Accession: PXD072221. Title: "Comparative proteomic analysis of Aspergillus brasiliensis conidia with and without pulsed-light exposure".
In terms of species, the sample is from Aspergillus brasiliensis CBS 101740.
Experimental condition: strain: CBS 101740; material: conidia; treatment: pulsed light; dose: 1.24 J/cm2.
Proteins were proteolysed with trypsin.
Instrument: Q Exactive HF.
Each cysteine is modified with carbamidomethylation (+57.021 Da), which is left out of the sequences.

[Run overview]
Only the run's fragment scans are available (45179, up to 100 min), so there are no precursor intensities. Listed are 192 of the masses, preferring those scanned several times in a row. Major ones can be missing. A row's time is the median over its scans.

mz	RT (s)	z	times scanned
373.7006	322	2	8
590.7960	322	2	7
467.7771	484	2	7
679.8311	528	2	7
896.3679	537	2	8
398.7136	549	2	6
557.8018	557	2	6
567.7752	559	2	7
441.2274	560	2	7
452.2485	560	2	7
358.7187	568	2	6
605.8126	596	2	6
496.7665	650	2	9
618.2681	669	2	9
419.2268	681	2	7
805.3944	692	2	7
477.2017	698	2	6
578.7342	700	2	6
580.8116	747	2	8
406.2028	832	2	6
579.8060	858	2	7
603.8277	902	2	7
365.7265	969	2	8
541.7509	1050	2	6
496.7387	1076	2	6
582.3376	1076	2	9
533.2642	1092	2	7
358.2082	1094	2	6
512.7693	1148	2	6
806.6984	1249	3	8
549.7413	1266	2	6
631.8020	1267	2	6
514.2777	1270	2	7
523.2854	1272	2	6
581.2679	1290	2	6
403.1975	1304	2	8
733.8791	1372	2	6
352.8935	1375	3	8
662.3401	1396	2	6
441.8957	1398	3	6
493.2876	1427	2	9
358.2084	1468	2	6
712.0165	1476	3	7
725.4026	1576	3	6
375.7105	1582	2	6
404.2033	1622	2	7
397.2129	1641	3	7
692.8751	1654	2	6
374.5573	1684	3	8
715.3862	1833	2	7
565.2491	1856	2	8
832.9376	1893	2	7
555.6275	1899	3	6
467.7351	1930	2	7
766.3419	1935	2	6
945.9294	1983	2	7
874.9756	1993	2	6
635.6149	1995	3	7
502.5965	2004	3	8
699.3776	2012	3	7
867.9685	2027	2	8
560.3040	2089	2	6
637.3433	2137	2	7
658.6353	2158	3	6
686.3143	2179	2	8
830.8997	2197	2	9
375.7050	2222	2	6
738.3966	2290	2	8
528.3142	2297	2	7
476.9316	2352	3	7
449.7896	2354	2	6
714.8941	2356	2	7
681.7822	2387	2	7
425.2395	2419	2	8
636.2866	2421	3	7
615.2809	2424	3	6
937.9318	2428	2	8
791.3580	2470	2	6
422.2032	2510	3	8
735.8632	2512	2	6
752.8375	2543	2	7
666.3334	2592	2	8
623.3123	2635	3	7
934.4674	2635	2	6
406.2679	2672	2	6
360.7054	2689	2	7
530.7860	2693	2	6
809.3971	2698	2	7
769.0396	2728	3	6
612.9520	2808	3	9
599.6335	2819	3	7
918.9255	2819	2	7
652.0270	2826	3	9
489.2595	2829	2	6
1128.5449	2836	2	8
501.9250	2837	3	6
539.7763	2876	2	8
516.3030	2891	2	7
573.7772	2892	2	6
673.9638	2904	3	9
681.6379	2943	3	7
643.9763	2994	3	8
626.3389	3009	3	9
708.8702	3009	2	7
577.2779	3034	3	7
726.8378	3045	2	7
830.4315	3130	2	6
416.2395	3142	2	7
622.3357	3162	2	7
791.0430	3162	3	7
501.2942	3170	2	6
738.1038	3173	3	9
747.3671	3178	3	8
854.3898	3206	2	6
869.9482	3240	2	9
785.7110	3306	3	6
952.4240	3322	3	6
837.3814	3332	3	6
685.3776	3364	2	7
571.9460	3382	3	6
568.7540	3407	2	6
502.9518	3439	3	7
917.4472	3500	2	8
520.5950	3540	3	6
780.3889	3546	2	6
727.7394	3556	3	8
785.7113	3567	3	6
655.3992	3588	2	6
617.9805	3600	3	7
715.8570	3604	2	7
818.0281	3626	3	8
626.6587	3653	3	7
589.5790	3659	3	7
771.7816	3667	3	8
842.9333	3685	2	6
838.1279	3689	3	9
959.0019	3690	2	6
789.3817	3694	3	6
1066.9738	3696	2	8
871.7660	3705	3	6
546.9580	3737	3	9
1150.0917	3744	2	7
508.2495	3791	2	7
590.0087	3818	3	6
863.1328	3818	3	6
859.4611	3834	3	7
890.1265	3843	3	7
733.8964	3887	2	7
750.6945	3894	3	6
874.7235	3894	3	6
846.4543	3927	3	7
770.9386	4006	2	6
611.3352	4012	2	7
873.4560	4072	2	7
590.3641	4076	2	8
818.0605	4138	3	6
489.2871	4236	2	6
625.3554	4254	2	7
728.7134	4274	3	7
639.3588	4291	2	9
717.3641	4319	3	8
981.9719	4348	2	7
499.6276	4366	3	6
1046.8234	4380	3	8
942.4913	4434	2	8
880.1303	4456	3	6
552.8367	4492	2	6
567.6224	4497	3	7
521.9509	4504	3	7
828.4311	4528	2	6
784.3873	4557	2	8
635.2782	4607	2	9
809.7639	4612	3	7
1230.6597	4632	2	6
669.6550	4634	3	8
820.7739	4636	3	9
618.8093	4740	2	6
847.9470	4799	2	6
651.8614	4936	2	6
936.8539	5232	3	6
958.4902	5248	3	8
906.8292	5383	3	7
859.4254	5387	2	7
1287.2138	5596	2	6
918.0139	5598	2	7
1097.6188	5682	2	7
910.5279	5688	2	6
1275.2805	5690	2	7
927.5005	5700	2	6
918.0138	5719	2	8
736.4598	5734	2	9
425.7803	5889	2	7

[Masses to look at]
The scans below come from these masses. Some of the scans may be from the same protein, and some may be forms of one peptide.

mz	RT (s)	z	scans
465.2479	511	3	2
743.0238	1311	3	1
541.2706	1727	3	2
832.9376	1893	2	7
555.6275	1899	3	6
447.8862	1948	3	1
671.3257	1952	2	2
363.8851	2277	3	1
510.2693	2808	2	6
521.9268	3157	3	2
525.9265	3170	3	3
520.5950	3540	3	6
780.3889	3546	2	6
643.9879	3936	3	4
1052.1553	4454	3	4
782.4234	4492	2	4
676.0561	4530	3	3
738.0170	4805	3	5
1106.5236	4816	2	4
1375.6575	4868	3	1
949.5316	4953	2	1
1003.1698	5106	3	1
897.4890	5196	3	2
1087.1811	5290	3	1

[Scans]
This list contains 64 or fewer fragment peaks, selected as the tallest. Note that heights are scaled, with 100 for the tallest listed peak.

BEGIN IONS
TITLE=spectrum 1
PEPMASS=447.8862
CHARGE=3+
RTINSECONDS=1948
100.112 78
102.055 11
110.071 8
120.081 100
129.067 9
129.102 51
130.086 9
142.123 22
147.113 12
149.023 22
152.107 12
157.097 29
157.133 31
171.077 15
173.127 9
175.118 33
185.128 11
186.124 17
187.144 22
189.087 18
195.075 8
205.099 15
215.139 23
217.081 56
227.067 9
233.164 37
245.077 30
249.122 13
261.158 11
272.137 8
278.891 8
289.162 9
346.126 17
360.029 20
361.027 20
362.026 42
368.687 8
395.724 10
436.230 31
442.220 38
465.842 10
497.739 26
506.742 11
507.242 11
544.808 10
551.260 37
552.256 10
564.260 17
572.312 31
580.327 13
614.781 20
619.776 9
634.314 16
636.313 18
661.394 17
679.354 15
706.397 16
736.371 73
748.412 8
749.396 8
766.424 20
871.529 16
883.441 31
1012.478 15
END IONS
Assignments: 175.118 = y1 | 289.162 = y2 | 436.230 = y3 | 551.260 = y4 | 679.354 = y5 | 736.371 = y6 | 368.687 = y6++ | 883.441 = y7 | 442.220 = y7++ | 1012.478 = y8 | 506.742 = y8++ | 564.260 = y9++ | 614.781 = y10++ | 215.139 = b2 | 272.137 = y2-NH3 | 497.739 = y8-H2O++ | 187.144 = a2 | 346.126 = TDE internal | 102.055 = imm(E) | 120.081 = imm(F) | 507.242 = y8++ 13C
Candidate: LTDEFGKDFNR
Confidence: 99%
Source protein: Heat shock protein 60 (ASPBRDRAFT_47855, A0A1L9U6L5)

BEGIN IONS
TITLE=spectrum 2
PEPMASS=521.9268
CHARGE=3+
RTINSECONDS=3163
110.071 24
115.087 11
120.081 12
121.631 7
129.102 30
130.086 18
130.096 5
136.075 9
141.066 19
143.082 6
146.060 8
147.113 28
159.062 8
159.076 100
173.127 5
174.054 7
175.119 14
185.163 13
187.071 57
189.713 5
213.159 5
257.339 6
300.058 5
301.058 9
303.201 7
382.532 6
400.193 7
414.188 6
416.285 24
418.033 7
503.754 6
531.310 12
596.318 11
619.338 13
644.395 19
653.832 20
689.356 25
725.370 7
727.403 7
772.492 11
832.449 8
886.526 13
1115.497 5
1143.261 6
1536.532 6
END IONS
Assignments: 147.113 = y1 | 303.201 = y3 | 416.285 = y4 | 531.310 = y5 | 644.395 = y6 | 772.492 = y7 | 886.526 = y8 | 596.318 = y10++ | 653.832 = y11++ | 689.356 = y12++ | 187.071 = b2 | 129.102 = y1-H2O | 130.086 = y1-NH3 | 159.076 = a2 | 115.087 = AA-CO internal | 143.082 = AA internal
Candidate: DAADDW(+3.99)NKLDLGVK
Confidence: 85%
Other contenders: anything else, probability 15%
Source protein: Peptidase metallopeptidase domain-containing protein (ASPBRDRAFT_36076, A0A1L9UZ32)

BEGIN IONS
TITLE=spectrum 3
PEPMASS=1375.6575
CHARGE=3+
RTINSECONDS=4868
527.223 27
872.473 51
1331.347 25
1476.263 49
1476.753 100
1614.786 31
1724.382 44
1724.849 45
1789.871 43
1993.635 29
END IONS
Assignments: 872.473 = y8 | 1476.263 = y26++ | 1724.382 = y30++ | 1789.871 = y31++ | 527.223 = b5-H2O | 1476.753 = y26++ 13C
Candidate: NPM(+15.99)SVMGYEFPPLLQTTDRDSAQAFYKFPGSQLGWK picked at isotope +2
Confidence: 20%
Other contenders: NPM(+15.99)SVMGYEFPPLLQTTDRDSAQ(+0.98)AFYKFPGSQLGWK picked at isotope +1, probability 15%; NPM(+15.99)SVMGYEFPPLLQ(+0.98)TTDRDSAQAFYKFPGSQLGWK picked at isotope +1, probability 15%; N(+0.98)PM(+15.99)SVMGYEFPPLLQTTDRDSAQAFYKFPGSQLGWK picked at isotope +1, probability 10%; anything else, probability 40%
Source protein: Peptidase metallopeptidase domain-containing protein (ASPBRDRAFT_36076, A0A1L9UZ32), if the peptide is right

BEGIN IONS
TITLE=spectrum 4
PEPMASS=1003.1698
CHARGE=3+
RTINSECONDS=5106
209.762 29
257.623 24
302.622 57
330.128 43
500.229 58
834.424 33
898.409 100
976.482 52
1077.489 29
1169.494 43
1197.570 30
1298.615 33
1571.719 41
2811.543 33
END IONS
Assignments: 898.409 = y7 | 1197.570 = y10 | 1298.615 = y11 | 1571.719 = y13 | 976.482 = y17++ | 500.229 = b5 | 330.128 = EEA internal
Candidate: GIEEAIEAEIPLAVCITEGIPQHDM(+15.99)VR picked at isotope +1
Confidence: 55%
Other contenders: anything else, probability 45%
Source protein: Succinate--CoA ligase [ADP-forming] subunit alpha, mitochondrial (ASPBRDRAFT_132758, A0A1L9UAY3), if the peptide is right

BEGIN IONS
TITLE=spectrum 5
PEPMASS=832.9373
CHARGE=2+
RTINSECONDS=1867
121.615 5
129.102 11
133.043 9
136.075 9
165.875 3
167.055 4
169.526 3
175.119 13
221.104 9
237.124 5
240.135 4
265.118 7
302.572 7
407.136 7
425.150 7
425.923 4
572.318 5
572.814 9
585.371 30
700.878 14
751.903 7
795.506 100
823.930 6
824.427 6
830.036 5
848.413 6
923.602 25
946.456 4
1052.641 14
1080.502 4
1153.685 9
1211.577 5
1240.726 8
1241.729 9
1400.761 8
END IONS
Assignments: 175.119 = y1 | 585.371 = y5 | 795.506 = y7 | 923.602 = y8 | 1052.641 = y9 | 1153.685 = y10 | 1240.726 = y11 | 1400.761 = y12 | 700.878 = y12++ | 265.118 = b2 | 425.150 = b3 | 1080.502 = b9 | 407.136 = b3-H2O | 237.124 = a2 | 823.930 = parent-H2O++ | 824.427 = parent-NH3++ | 133.043 = imm(C(cam)) | 136.075 = imm(Y) | 1241.729 = y11 13C
Candidate: YTCSTEKPIPVTIR
Confidence: 99%
Source protein: Peptidase metallopeptidase domain-containing protein (ASPBRDRAFT_36076, A0A1L9UZ32)

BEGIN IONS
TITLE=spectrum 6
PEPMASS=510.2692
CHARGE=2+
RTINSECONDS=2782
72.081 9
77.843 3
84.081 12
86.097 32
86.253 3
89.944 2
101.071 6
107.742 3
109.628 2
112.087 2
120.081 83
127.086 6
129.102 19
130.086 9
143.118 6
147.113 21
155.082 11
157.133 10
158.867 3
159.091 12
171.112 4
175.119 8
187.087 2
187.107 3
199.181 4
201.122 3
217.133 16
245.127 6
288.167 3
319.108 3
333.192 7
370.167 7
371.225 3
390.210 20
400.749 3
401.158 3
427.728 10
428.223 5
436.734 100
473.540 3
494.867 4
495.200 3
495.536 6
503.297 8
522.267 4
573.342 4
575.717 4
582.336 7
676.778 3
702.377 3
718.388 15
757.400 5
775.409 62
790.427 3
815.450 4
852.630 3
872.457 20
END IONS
Assignments: 147.113 = y1 | 333.192 = y2 | 390.210 = y3 | 503.297 = y4 | 718.388 = y6 | 775.409 = y7 | 872.457 = y8 | 436.734 = y8++ | 245.127 = b2 | 129.102 = y1-H2O | 130.086 = y1-NH3 | 757.400 = y7-H2O | 427.728 = y8-H2O++ | 428.223 = y8-NH3++ | 217.133 = a2 | 127.086 = PG-CO internal | 143.118 = LG-CO internal | 155.082 = PG internal | 171.112 = LG internal | 84.081 = imm(K-NH3) | 86.097 = imm(L/I) | 101.071 = imm(Q) | 120.081 = imm(F) | 159.091 = imm(W)
Candidate: FPGSQLGWK
Confidence: 99%
Source protein: Peptidase metallopeptidase domain-containing protein (ASPBRDRAFT_36076, A0A1L9UZ32)

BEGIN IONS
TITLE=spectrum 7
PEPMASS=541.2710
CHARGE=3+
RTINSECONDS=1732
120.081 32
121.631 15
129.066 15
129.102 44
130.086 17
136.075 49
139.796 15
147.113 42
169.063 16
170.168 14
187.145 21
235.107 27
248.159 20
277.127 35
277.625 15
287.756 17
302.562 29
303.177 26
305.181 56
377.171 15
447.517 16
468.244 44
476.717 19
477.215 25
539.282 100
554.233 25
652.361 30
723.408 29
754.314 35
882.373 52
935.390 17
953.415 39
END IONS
Assignments: 147.113 = y1 | 248.159 = y2 | 305.181 = y3 | 468.244 = y4 | 539.282 = y5 | 652.361 = y6 | 723.408 = y7 | 129.102 = y1-H2O | 130.086 = y1-NH3 | 169.063 = b2-NH3 | 554.233 = b5-NH3 | 277.127 = b5-H2O++ | 277.625 = b5-NH3++ | 754.314 = b7-NH3 | 377.171 = b7-H2O++ | 882.373 = b8-NH3 | 953.415 = b9-NH3 | 476.717 = b9-H2O++ | 477.215 = b9-NH3++ | 235.107 = AY internal | 120.081 = imm(F) | 136.075 = imm(Y)
Candidate: QGTFHAEQAIAYGTK
Confidence: 99%
Source protein: Succinate--CoA ligase [ADP-forming] subunit alpha, mitochondrial (ASPBRDRAFT_132758, A0A1L9UAY3)

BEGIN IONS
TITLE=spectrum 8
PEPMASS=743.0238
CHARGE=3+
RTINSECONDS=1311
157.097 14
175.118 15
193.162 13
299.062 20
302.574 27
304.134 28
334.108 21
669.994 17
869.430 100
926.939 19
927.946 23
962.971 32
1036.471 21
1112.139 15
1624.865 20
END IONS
Assignments: 175.118 = y1 | 869.430 = y14++ | 926.939 = y15++ | 157.097 = b2 | 304.134 = b3
Candidate: GVM(+15.99)ADPTTSEYEKEKLQER
Confidence: 90%
Source protein: Heat shock protein 60 (ASPBRDRAFT_47855, A0A1L9U6L5)

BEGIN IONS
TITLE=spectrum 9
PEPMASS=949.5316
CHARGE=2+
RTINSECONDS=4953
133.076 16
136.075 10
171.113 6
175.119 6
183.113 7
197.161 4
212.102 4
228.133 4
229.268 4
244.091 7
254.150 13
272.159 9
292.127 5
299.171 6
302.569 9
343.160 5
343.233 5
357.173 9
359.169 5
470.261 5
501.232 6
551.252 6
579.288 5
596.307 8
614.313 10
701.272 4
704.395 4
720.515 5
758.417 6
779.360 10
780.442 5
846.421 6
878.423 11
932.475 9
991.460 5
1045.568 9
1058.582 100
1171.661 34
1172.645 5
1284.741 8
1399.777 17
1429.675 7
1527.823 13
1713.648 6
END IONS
Assignments: 175.119 = y1 | 1058.582 = y10 | 1171.661 = y11 | 1284.741 = y12 | 1399.777 = y13 | 1527.823 = y14 | 272.159 = b3 | 614.313 = b6 | 183.113 = b2-H2O | 254.150 = b3-H2O | 596.307 = b6-H2O | 171.113 = AV internal | 228.133 = VQ internal | 244.091 = QD internal | 299.171 = AVQ internal | 343.160 = VQD internal | 357.173 = QDI internal | 470.261 = QDII internal
Candidate: ISAVQDIIPALEASTTLR
Confidence: 90%
Source protein: Heat shock protein 60 (ASPBRDRAFT_47855, A0A1L9U6L5)

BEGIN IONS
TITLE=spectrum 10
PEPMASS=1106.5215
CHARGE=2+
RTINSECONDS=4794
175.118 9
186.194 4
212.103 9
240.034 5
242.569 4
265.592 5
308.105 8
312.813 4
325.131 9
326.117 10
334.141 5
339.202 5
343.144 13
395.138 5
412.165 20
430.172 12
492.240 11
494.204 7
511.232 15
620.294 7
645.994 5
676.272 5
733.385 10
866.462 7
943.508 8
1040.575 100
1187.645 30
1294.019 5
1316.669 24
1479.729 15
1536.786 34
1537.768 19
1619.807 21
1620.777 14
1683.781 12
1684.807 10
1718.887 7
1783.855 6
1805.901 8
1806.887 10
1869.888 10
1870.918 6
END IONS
Assignments: 175.118 = y1 | 492.240 = y4 | 620.294 = y5 | 733.385 = y6 | 943.508 = y8 | 1040.575 = y9 | 1187.645 = y10 | 1316.669 = y11 | 1479.729 = y12 | 1536.786 = y13 | 1683.781 = y14 | 1869.888 = y16 | 212.103 = b2 | 343.144 = b3 | 430.172 = b4 | 676.272 = b6 | 1619.807 = y14-CH4SO | 1805.901 = y16-CH4SO | 325.131 = b3-H2O | 326.117 = b3-NH3 | 412.165 = b4-H2O | 511.232 = b5-H2O | 334.141 = SVM(+15.99) internal
Candidate: NPMSVM(+15.99)GYEFPPLLQTTDR
Confidence: 99%
Source protein: Peptidase metallopeptidase domain-containing protein (ASPBRDRAFT_36076, A0A1L9UZ32)

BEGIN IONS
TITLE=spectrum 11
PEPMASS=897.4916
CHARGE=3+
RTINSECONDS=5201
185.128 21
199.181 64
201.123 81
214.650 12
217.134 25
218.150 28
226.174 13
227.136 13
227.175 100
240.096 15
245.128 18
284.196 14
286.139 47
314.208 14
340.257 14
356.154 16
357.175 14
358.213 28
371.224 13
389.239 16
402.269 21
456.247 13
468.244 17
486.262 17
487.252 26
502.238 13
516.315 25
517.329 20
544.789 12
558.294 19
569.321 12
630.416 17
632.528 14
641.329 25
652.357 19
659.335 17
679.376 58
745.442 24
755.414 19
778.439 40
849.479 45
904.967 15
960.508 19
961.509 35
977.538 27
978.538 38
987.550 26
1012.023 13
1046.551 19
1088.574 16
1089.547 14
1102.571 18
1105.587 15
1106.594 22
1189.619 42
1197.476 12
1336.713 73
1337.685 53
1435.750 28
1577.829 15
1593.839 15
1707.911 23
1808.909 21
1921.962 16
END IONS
Assignments: 389.239 = y3 | 517.329 = y4 | 630.416 = y5 | 745.442 = y6 | 1189.619 = y10 | 1336.713 = y11 | 1435.750 = y12 | 1593.839 = y14 | 1707.911 = y15 | 1808.909 = y16 | 904.967 = y16++ | 961.509 = y17++ | 1046.551 = y19++ | 201.123 = b2 | 314.208 = b3 | 371.224 = b4 | 486.262 = b5 | 468.244 = b5-H2O | 652.357 = b7-H2O | 284.196 = ILG internal | 286.139 = LGD internal | 357.175 = GDLA internal
Candidate: SILGDLAVLTNGTVFSDELDIKLEK
Confidence: 99%
Source protein: Heat shock protein 60 (ASPBRDRAFT_47855, A0A1L9U6L5)

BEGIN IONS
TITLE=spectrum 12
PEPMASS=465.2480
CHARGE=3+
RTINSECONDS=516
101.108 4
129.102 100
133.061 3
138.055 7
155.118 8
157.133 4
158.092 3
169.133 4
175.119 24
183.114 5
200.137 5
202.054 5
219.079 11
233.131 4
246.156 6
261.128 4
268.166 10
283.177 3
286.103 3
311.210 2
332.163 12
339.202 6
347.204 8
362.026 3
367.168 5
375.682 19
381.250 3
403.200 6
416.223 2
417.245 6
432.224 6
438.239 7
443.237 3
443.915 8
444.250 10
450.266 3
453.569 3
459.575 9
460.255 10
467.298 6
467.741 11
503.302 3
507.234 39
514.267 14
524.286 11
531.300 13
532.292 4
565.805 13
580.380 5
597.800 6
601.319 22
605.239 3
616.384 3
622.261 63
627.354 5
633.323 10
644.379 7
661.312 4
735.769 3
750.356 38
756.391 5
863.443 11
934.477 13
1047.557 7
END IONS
Assignments: no assignments
Candidate: unassigned

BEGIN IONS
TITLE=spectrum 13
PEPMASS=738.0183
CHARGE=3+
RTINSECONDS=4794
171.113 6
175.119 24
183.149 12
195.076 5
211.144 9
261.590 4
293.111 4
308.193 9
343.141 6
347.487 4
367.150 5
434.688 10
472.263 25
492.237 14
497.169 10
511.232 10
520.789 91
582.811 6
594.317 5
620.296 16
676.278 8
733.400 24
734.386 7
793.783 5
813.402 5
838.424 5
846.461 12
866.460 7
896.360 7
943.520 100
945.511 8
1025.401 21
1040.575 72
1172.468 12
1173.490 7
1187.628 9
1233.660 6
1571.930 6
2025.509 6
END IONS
Same neutral mass as scan 10, in a different charge state and at about the same time. Shared peaks include scan 10's b3, b6, y1, y4, y5, y8, y9 and y10.
Assignments: 175.119 = y1 | 492.237 = y4 | 620.296 = y5 | 846.461 = y7 | 943.520 = y8 | 472.263 = y8++ | 1040.575 = y9 | 520.789 = y9++ | 1187.628 = y10 | 594.317 = y10++ | 343.141 = b3 | 676.278 = b6 | 896.360 = b8 | 1025.401 = b9 | 1172.468 = b10 | 195.076 = b2-NH3 | 511.232 = b5-H2O | 183.149 = PL-CO internal | 211.144 = PL internal | 293.111 = YE internal | 308.193 = PPL internal | 497.169 = M(+15.99)GYE internal
Candidate: NPMSVM(+15.99)GYEFPPLLQTTDR
Confidence: 98%
Source protein: Peptidase metallopeptidase domain-containing protein (ASPBRDRAFT_36076, A0A1L9UZ32)

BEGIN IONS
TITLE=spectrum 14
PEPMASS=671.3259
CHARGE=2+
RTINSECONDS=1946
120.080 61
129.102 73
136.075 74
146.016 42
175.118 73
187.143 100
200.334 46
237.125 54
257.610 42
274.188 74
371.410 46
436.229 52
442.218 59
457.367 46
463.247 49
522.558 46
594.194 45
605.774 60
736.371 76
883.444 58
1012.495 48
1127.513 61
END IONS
Same neutral mass as scan 1, at another charge and at about the same time. Shared peaks include that scan's y1, y3, y6, y7, y7++ and y8.
Assignments: 175.118 = y1 | 436.229 = y3 | 736.371 = y6 | 883.444 = y7 | 442.218 = y7++ | 1012.495 = y8 | 1127.513 = y9 | 605.774 = y10-H2O++ | 187.143 = a2 | 120.080 = imm(F)
Candidate: LTDEFGKDFNR
Confidence: 99%
Source protein: Heat shock protein 60 (ASPBRDRAFT_47855, A0A1L9U6L5)

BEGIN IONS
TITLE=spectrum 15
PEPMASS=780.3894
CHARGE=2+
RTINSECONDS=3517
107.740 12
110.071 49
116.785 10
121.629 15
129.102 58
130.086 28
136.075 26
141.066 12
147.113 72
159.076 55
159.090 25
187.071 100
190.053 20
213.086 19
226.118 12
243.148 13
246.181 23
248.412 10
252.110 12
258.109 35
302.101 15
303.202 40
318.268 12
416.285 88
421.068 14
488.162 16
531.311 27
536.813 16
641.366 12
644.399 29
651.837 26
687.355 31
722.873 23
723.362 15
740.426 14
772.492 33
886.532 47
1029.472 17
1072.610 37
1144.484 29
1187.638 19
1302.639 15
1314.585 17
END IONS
Relative to scan 2, the neutral mass is about 3.99 Da lighter. Recurring here: scan 2's b2, y1, y3, y4, y5, y6, y7 and y8. Shifted by that mass, divided by the ion's charge: that scan's y11++ to 651.837, y12++ to 687.355.
Assignments: 147.113 = y1 | 246.181 = y2 | 303.202 = y3 | 416.285 = y4 | 531.311 = y5 | 644.399 = y6 | 772.492 = y7 | 886.532 = y8 | 1072.610 = y9 | 536.813 = y9++ | 1187.638 = y10 | 651.837 = y11++ | 687.355 = y12++ | 722.873 = y13++ | 187.071 = b2 | 258.109 = b3 | 488.162 = b5 | 1029.472 = b9 | 1144.484 = b10 | 1314.585 = b12 | 129.102 = y1-H2O | 130.086 = y1-NH3 | 159.076 = a2 | 159.090 = imm(W)
Candidate: DAADDWNKLDLGVK
Confidence: 99%
Source protein: Peptidase metallopeptidase domain-containing protein (ASPBRDRAFT_36076, A0A1L9UZ32)

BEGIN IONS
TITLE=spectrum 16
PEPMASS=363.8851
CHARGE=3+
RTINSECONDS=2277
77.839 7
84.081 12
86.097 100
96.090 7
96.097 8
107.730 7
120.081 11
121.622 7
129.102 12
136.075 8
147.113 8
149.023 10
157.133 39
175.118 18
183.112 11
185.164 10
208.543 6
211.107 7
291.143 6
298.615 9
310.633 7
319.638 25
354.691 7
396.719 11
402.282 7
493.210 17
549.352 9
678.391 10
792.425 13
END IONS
Assignments: 175.118 = y1 | 402.282 = y3 | 549.352 = y4 | 678.391 = y5 | 792.425 = y6 | 396.719 = y6++ | 157.133 = a2 | 84.081 = imm(K-NH3) | 86.097 = imm(L/I) | 120.081 = imm(F)
Candidate: ALLNEFVKR
Confidence: 99%
Source protein: Succinate--CoA ligase [ADP-forming] subunit alpha, mitochondrial (ASPBRDRAFT_132758, A0A1L9UAY3)

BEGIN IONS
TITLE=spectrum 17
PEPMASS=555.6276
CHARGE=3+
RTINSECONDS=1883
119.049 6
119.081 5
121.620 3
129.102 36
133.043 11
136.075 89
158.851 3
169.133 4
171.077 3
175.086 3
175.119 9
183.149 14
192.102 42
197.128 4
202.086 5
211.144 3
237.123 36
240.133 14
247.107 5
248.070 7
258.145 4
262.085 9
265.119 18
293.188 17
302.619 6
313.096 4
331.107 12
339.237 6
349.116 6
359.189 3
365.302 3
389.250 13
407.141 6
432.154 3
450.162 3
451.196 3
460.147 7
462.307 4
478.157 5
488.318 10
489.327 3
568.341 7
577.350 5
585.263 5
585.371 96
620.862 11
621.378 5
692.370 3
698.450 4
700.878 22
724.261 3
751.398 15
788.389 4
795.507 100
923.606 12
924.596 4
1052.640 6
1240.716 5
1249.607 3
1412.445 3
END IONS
Same neutral mass as scan 5, at another charge and at about the same time. Recurring here: that scan's b2, y1, y5, y7, y8, y9, y11 and y12++.
Assignments: 175.119 = y1 | 389.250 = y3 | 488.318 = y4 | 585.371 = y5 | 293.188 = y5++ | 698.450 = y6 | 795.507 = y7 | 923.606 = y8 | 462.307 = y8++ | 1052.640 = y9 | 577.350 = y10++ | 1240.716 = y11 | 620.862 = y11++ | 700.878 = y12++ | 751.398 = y13++ | 265.119 = b2 | 568.341 = y5-NH3 | 692.370 = y12-NH3++ | 247.107 = b2-H2O | 407.141 = b3-H2O | 724.261 = b6-H2O | 237.123 = a2 | 169.133 = PV-CO internal | 183.149 = PI-CO internal | 197.128 = PV internal | 211.144 = PI internal | 240.133 = EK-H2O internal | 248.070 = CS internal | 258.145 = EK internal | 262.085 = TC internal | 331.107 = TCS-H2O internal | 339.237 = KPI internal | 349.116 = TCS internal | 359.189 = TEK internal | 450.162 = TCST internal | 478.157 = CSTE internal | 133.043 = imm(C(cam)) | 136.075 = imm(Y)
Candidate: YTCSTEKPIPVTIR
Confidence: 99%
Source protein: Peptidase metallopeptidase domain-containing protein (ASPBRDRAFT_36076, A0A1L9UZ32)

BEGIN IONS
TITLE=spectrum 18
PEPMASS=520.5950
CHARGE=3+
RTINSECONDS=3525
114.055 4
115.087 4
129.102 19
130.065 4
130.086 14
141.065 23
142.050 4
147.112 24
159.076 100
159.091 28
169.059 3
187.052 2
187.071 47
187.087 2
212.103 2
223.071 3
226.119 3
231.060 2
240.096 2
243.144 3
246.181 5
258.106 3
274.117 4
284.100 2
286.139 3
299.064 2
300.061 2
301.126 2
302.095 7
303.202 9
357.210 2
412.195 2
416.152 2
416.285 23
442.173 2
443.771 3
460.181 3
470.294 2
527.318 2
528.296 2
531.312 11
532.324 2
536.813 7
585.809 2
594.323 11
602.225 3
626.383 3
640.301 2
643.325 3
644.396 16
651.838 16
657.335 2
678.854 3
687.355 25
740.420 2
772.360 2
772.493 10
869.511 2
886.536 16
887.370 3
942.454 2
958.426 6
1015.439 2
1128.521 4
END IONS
The same neutral mass as scan 15, at another charge and at about the same time. Shared peaks include that scan's y4, y5, y6, y7, y8, y9++, y11++ and y12++.
Assignments: 147.112 = y1 | 246.181 = y2 | 303.202 = y3 | 416.285 = y4 | 531.312 = y5 | 644.396 = y6 | 772.493 = y7 | 886.536 = y8 | 443.771 = y8++ | 536.813 = y9++ | 594.323 = y10++ | 651.838 = y11++ | 687.355 = y12++ | 187.071 = b2 | 258.106 = b3 | 129.102 = y1-H2O | 130.086 = y1-NH3 | 626.383 = y6-H2O | 869.511 = y8-NH3 | 528.296 = y9-NH3++ | 585.809 = y10-NH3++ | 643.325 = y11-NH3++ | 169.059 = b2-H2O | 240.096 = b3-H2O | 159.076 = a2 | 231.060 = DD internal | 243.144 = NK internal | 286.139 = DLG internal | 302.095 = ADD internal | 357.210 = KLD internal | 416.152 = DWN internal | 470.294 = KLDL internal | 159.091 = imm(W)
Candidate: DAADDWNKLDLGVK
Confidence: 99%
Source protein: Peptidase metallopeptidase domain-containing protein (ASPBRDRAFT_36076, A0A1L9UZ32)

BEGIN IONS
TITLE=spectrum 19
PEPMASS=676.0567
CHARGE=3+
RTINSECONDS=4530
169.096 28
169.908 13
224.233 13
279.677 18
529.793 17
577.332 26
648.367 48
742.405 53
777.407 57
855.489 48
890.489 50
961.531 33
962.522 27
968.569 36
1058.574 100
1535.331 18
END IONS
Assignments: 577.332 = y5 | 648.367 = y6 | 777.407 = y7 | 890.489 = y8 | 961.531 = y9 | 1058.574 = y10 | 529.793 = y10++ | 742.405 = b7 | 855.489 = b8 | 968.569 = b9 | 169.096 = PA internal
Candidate: KISAVQDIIPALEASTTLR
Confidence: 90%
Source protein: Heat shock protein 60 (ASPBRDRAFT_47855, A0A1L9U6L5)

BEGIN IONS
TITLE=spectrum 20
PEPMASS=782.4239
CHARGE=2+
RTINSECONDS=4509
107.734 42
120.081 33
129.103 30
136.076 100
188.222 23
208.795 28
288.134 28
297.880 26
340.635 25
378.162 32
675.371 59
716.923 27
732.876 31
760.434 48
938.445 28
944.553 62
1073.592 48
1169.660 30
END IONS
Assignments: 760.434 = y7 | 944.553 = y9 | 1073.592 = y10 | 675.371 = y12++ | 732.876 = y13++ | 378.162 = b3 | 1169.660 = y11-NH3 | 136.076 = imm(Y)
Candidate: VDYLEALKEAVGTR
Confidence: 90%
Source protein: Peptidase metallopeptidase domain-containing protein (ASPBRDRAFT_36076, A0A1L9UZ32)

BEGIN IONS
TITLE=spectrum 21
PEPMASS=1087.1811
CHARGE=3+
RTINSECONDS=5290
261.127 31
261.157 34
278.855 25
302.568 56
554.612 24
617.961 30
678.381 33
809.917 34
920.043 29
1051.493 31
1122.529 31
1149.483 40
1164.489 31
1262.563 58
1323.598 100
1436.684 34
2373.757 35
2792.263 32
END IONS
Assignments: 678.381 = y6 | 1051.493 = y9 | 1122.529 = y10 | 1323.598 = y13 | 1436.684 = y14 | 261.157 = b2 | 1149.483 = b10 | 1262.563 = b11 | 261.127 = IM(+15.99) internal
Candidate: IFLEDEETDGIIM(+15.99)IGEIGGSAEEDAAEFLK picked at isotope +2
Confidence: 90%
Source protein: Succinate--CoA ligase [ADP-forming] subunit alpha, mitochondrial (ASPBRDRAFT_132758, A0A1L9UAY3)

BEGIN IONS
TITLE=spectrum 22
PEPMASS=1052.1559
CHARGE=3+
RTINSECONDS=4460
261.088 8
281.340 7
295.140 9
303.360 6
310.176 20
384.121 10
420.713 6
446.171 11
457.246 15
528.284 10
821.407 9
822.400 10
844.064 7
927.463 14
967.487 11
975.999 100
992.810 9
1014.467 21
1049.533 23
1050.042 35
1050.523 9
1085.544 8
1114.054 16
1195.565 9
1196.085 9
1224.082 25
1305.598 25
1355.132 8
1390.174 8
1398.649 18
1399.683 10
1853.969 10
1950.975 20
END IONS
Assignments: 310.176 = y2 | 457.246 = y3 | 528.284 = y4 | 1085.544 = y9 | 822.400 = y14++ | 1853.969 = y16 | 927.463 = y16++ | 1950.975 = y17 | 975.999 = y17++ | 1049.533 = y18++ | 1114.054 = y19++ | 1195.565 = y20++ | 1224.082 = y21++ | 1305.598 = y22++ | 1355.132 = y23++ | 1398.649 = y24++ | 446.171 = b4 | 967.487 = y17-NH3++ | 1390.174 = y24-NH3++ | 295.140 = b3-CH4SO | 384.121 = M(+31.99)GY internal | 1050.042 = y18++ 13C
Candidate: NPM(+15.99)SVM(+31.99)GYEFPPLLQTTDRDSAQAFYK
Confidence: 85%
Other contenders: anything else, probability 15%
Source protein: Peptidase metallopeptidase domain-containing protein (ASPBRDRAFT_36076, A0A1L9UZ32)

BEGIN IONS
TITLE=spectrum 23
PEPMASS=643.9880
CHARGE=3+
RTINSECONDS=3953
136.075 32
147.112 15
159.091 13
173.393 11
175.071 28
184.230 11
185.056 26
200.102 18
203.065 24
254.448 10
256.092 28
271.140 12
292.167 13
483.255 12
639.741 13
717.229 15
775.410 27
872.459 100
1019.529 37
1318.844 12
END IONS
Compared with scan 6, this peptide measures about 910.42 Da heavier. Shared peaks include scan 6's y1, y7 and y8.
Assignments: 147.112 = y1 | 775.410 = y7 | 872.459 = y8 | 1019.529 = y9 | 203.065 = b2 | 185.056 = b2-H2O | 256.092 = b3-H2O | 175.071 = a2 | 200.102 = AQ internal | 271.140 = AQA internal | 292.167 = YK internal | 483.255 = PGSQL internal | 136.075 = imm(Y) | 159.091 = imm(W)
Candidate: DSAQAFYKFPGSQLGWK
Confidence: 90%
Source protein: Peptidase metallopeptidase domain-containing protein (ASPBRDRAFT_36076, A0A1L9UZ32)

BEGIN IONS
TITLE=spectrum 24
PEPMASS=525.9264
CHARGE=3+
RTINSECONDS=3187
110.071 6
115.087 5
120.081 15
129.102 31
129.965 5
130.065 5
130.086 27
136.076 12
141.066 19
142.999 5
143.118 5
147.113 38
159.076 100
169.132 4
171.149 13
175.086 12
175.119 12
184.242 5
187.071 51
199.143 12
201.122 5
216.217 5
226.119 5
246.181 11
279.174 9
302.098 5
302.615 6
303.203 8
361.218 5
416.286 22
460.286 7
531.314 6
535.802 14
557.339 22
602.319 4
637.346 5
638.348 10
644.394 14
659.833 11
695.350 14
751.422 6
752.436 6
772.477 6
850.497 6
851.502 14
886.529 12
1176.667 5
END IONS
Relative to scan 15, the neutral mass is about 15.99 Da heavier. Shared peaks include scan 15's b2, y1, y2, y3, y4, y5, y6 and y8. Shifted by that mass, divided by the ion's charge: that scan's y11++ to 659.833, y12++ to 695.350.
Assignments: 147.113 = y1 | 246.181 = y2 | 303.203 = y3 | 416.286 = y4 | 531.314 = y5 | 644.394 = y6 | 886.529 = y8 | 602.319 = y10++ | 659.833 = y11++ | 695.350 = y12++ | 187.071 = b2 | 129.102 = y1-H2O | 130.086 = y1-NH3 | 535.802 = y9-H2O++ | 159.076 = a2 | 302.098 = ADD internal
Candidate: DAADDW(+15.99)NKLDLGVK
Confidence: 75%
Other contenders: anything else, probability 25%
Source protein: Peptidase metallopeptidase domain-containing protein (ASPBRDRAFT_36076, A0A1L9UZ32), if the peptide is right

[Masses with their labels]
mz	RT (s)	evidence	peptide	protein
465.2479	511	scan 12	unknown	-
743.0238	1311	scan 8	GVM(+15.99)ADPTTSEYEKEKLQER	Heat shock protein 60 (A0A1L9U6L5)
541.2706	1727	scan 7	QGTFHAEQAIAYGTK	Succinate--CoA ligase [ADP-forming] subunit alpha, mitochondrial (A0A1L9UAY3)
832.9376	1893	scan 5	YTCSTEKPIPVTIR	Peptidase metallopeptidase domain-containing protein (A0A1L9UZ32)
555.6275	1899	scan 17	YTCSTEKPIPVTIR	Peptidase metallopeptidase domain-containing protein (A0A1L9UZ32)
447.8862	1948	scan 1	LTDEFGKDFNR	Heat shock protein 60 (A0A1L9U6L5)
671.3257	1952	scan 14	LTDEFGKDFNR	Heat shock protein 60 (A0A1L9U6L5)
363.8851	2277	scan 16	ALLNEFVKR	Succinate--CoA ligase [ADP-forming] subunit alpha, mitochondrial (A0A1L9UAY3)
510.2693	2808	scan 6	FPGSQLGWK	Peptidase metallopeptidase domain-containing protein (A0A1L9UZ32)
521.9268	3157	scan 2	DAADDW(+3.99)NKLDLGVK	Peptidase metallopeptidase domain-containing protein (A0A1L9UZ32)
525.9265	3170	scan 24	DAADDW(+15.99)NKLDLGVK (uncertain)	Peptidase metallopeptidase domain-containing protein (A0A1L9UZ32), if the peptide is right
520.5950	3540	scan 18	DAADDWNKLDLGVK	Peptidase metallopeptidase domain-containing protein (A0A1L9UZ32)
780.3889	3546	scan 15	DAADDWNKLDLGVK	Peptidase metallopeptidase domain-containing protein (A0A1L9UZ32)
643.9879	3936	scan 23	DSAQAFYKFPGSQLGWK	Peptidase metallopeptidase domain-containing protein (A0A1L9UZ32)
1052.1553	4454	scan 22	NPM(+15.99)SVM(+31.99)GYEFPPLLQTTDRDSAQAFYK	Peptidase metallopeptidase domain-containing protein (A0A1L9UZ32)
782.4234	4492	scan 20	VDYLEALKEAVGTR	Peptidase metallopeptidase domain-containing protein (A0A1L9UZ32)
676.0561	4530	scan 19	KISAVQDIIPALEASTTLR	Heat shock protein 60 (A0A1L9U6L5)
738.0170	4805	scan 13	NPMSVM(+15.99)GYEFPPLLQTTDR	Peptidase metallopeptidase domain-containing protein (A0A1L9UZ32)
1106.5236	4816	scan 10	NPMSVM(+15.99)GYEFPPLLQTTDR	Peptidase metallopeptidase domain-containing protein (A0A1L9UZ32)
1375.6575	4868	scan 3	NPM(+15.99)SVMGYEFPPLLQTTDRDSAQAFYKFPGSQLGWK picked at isotope +2 (only a guess)	Peptidase metallopeptidase domain-containing protein (A0A1L9UZ32), if the peptide is right
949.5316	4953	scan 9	ISAVQDIIPALEASTTLR	Heat shock protein 60 (A0A1L9U6L5)
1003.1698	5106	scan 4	GIEEAIEAEIPLAVCITEGIPQHDM(+15.99)VR picked at isotope +1 (uncertain)	Succinate--CoA ligase [ADP-forming] subunit alpha, mitochondrial (A0A1L9UAY3), if the peptide is right
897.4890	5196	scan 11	SILGDLAVLTNGTVFSDELDIKLEK	Heat shock protein 60 (A0A1L9U6L5)
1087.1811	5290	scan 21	IFLEDEETDGIIM(+15.99)IGEIGGSAEEDAAEFLK picked at isotope +2	Succinate--CoA ligase [ADP-forming] subunit alpha, mitochondrial (A0A1L9UAY3)

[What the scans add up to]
- Scans 1, 8, 9, 11, 14 and 19: 5 peptides of Heat shock protein 60 (ASPBRDRAFT_47855, A0A1L9U6L5). These scans cover residues 258-276, 319-343, 383-401 and 503-513 of its 587 residues.
- Scans 2, 5, 6, 10, 13, 15, 17, 18, 20, 22 and 23: 7 peptides of Peptidase metallopeptidase domain-containing protein (ASPBRDRAFT_36076, A0A1L9UZ32). These scans cover residues 16-29, 62-75, 127-140 and 230-265 of its 284 residues. Scans 3 and 24 may belong here too.
- Scans 7, 16 and 21: 3 peptides of Succinate--CoA ligase [ADP-forming] subunit alpha, mitochondrial (ASPBRDRAFT_132758, A0A1L9UAY3). These scans cover residues 55-69, 230-259 and 321-329 of its 332 residues. Scan 4 may belong here too.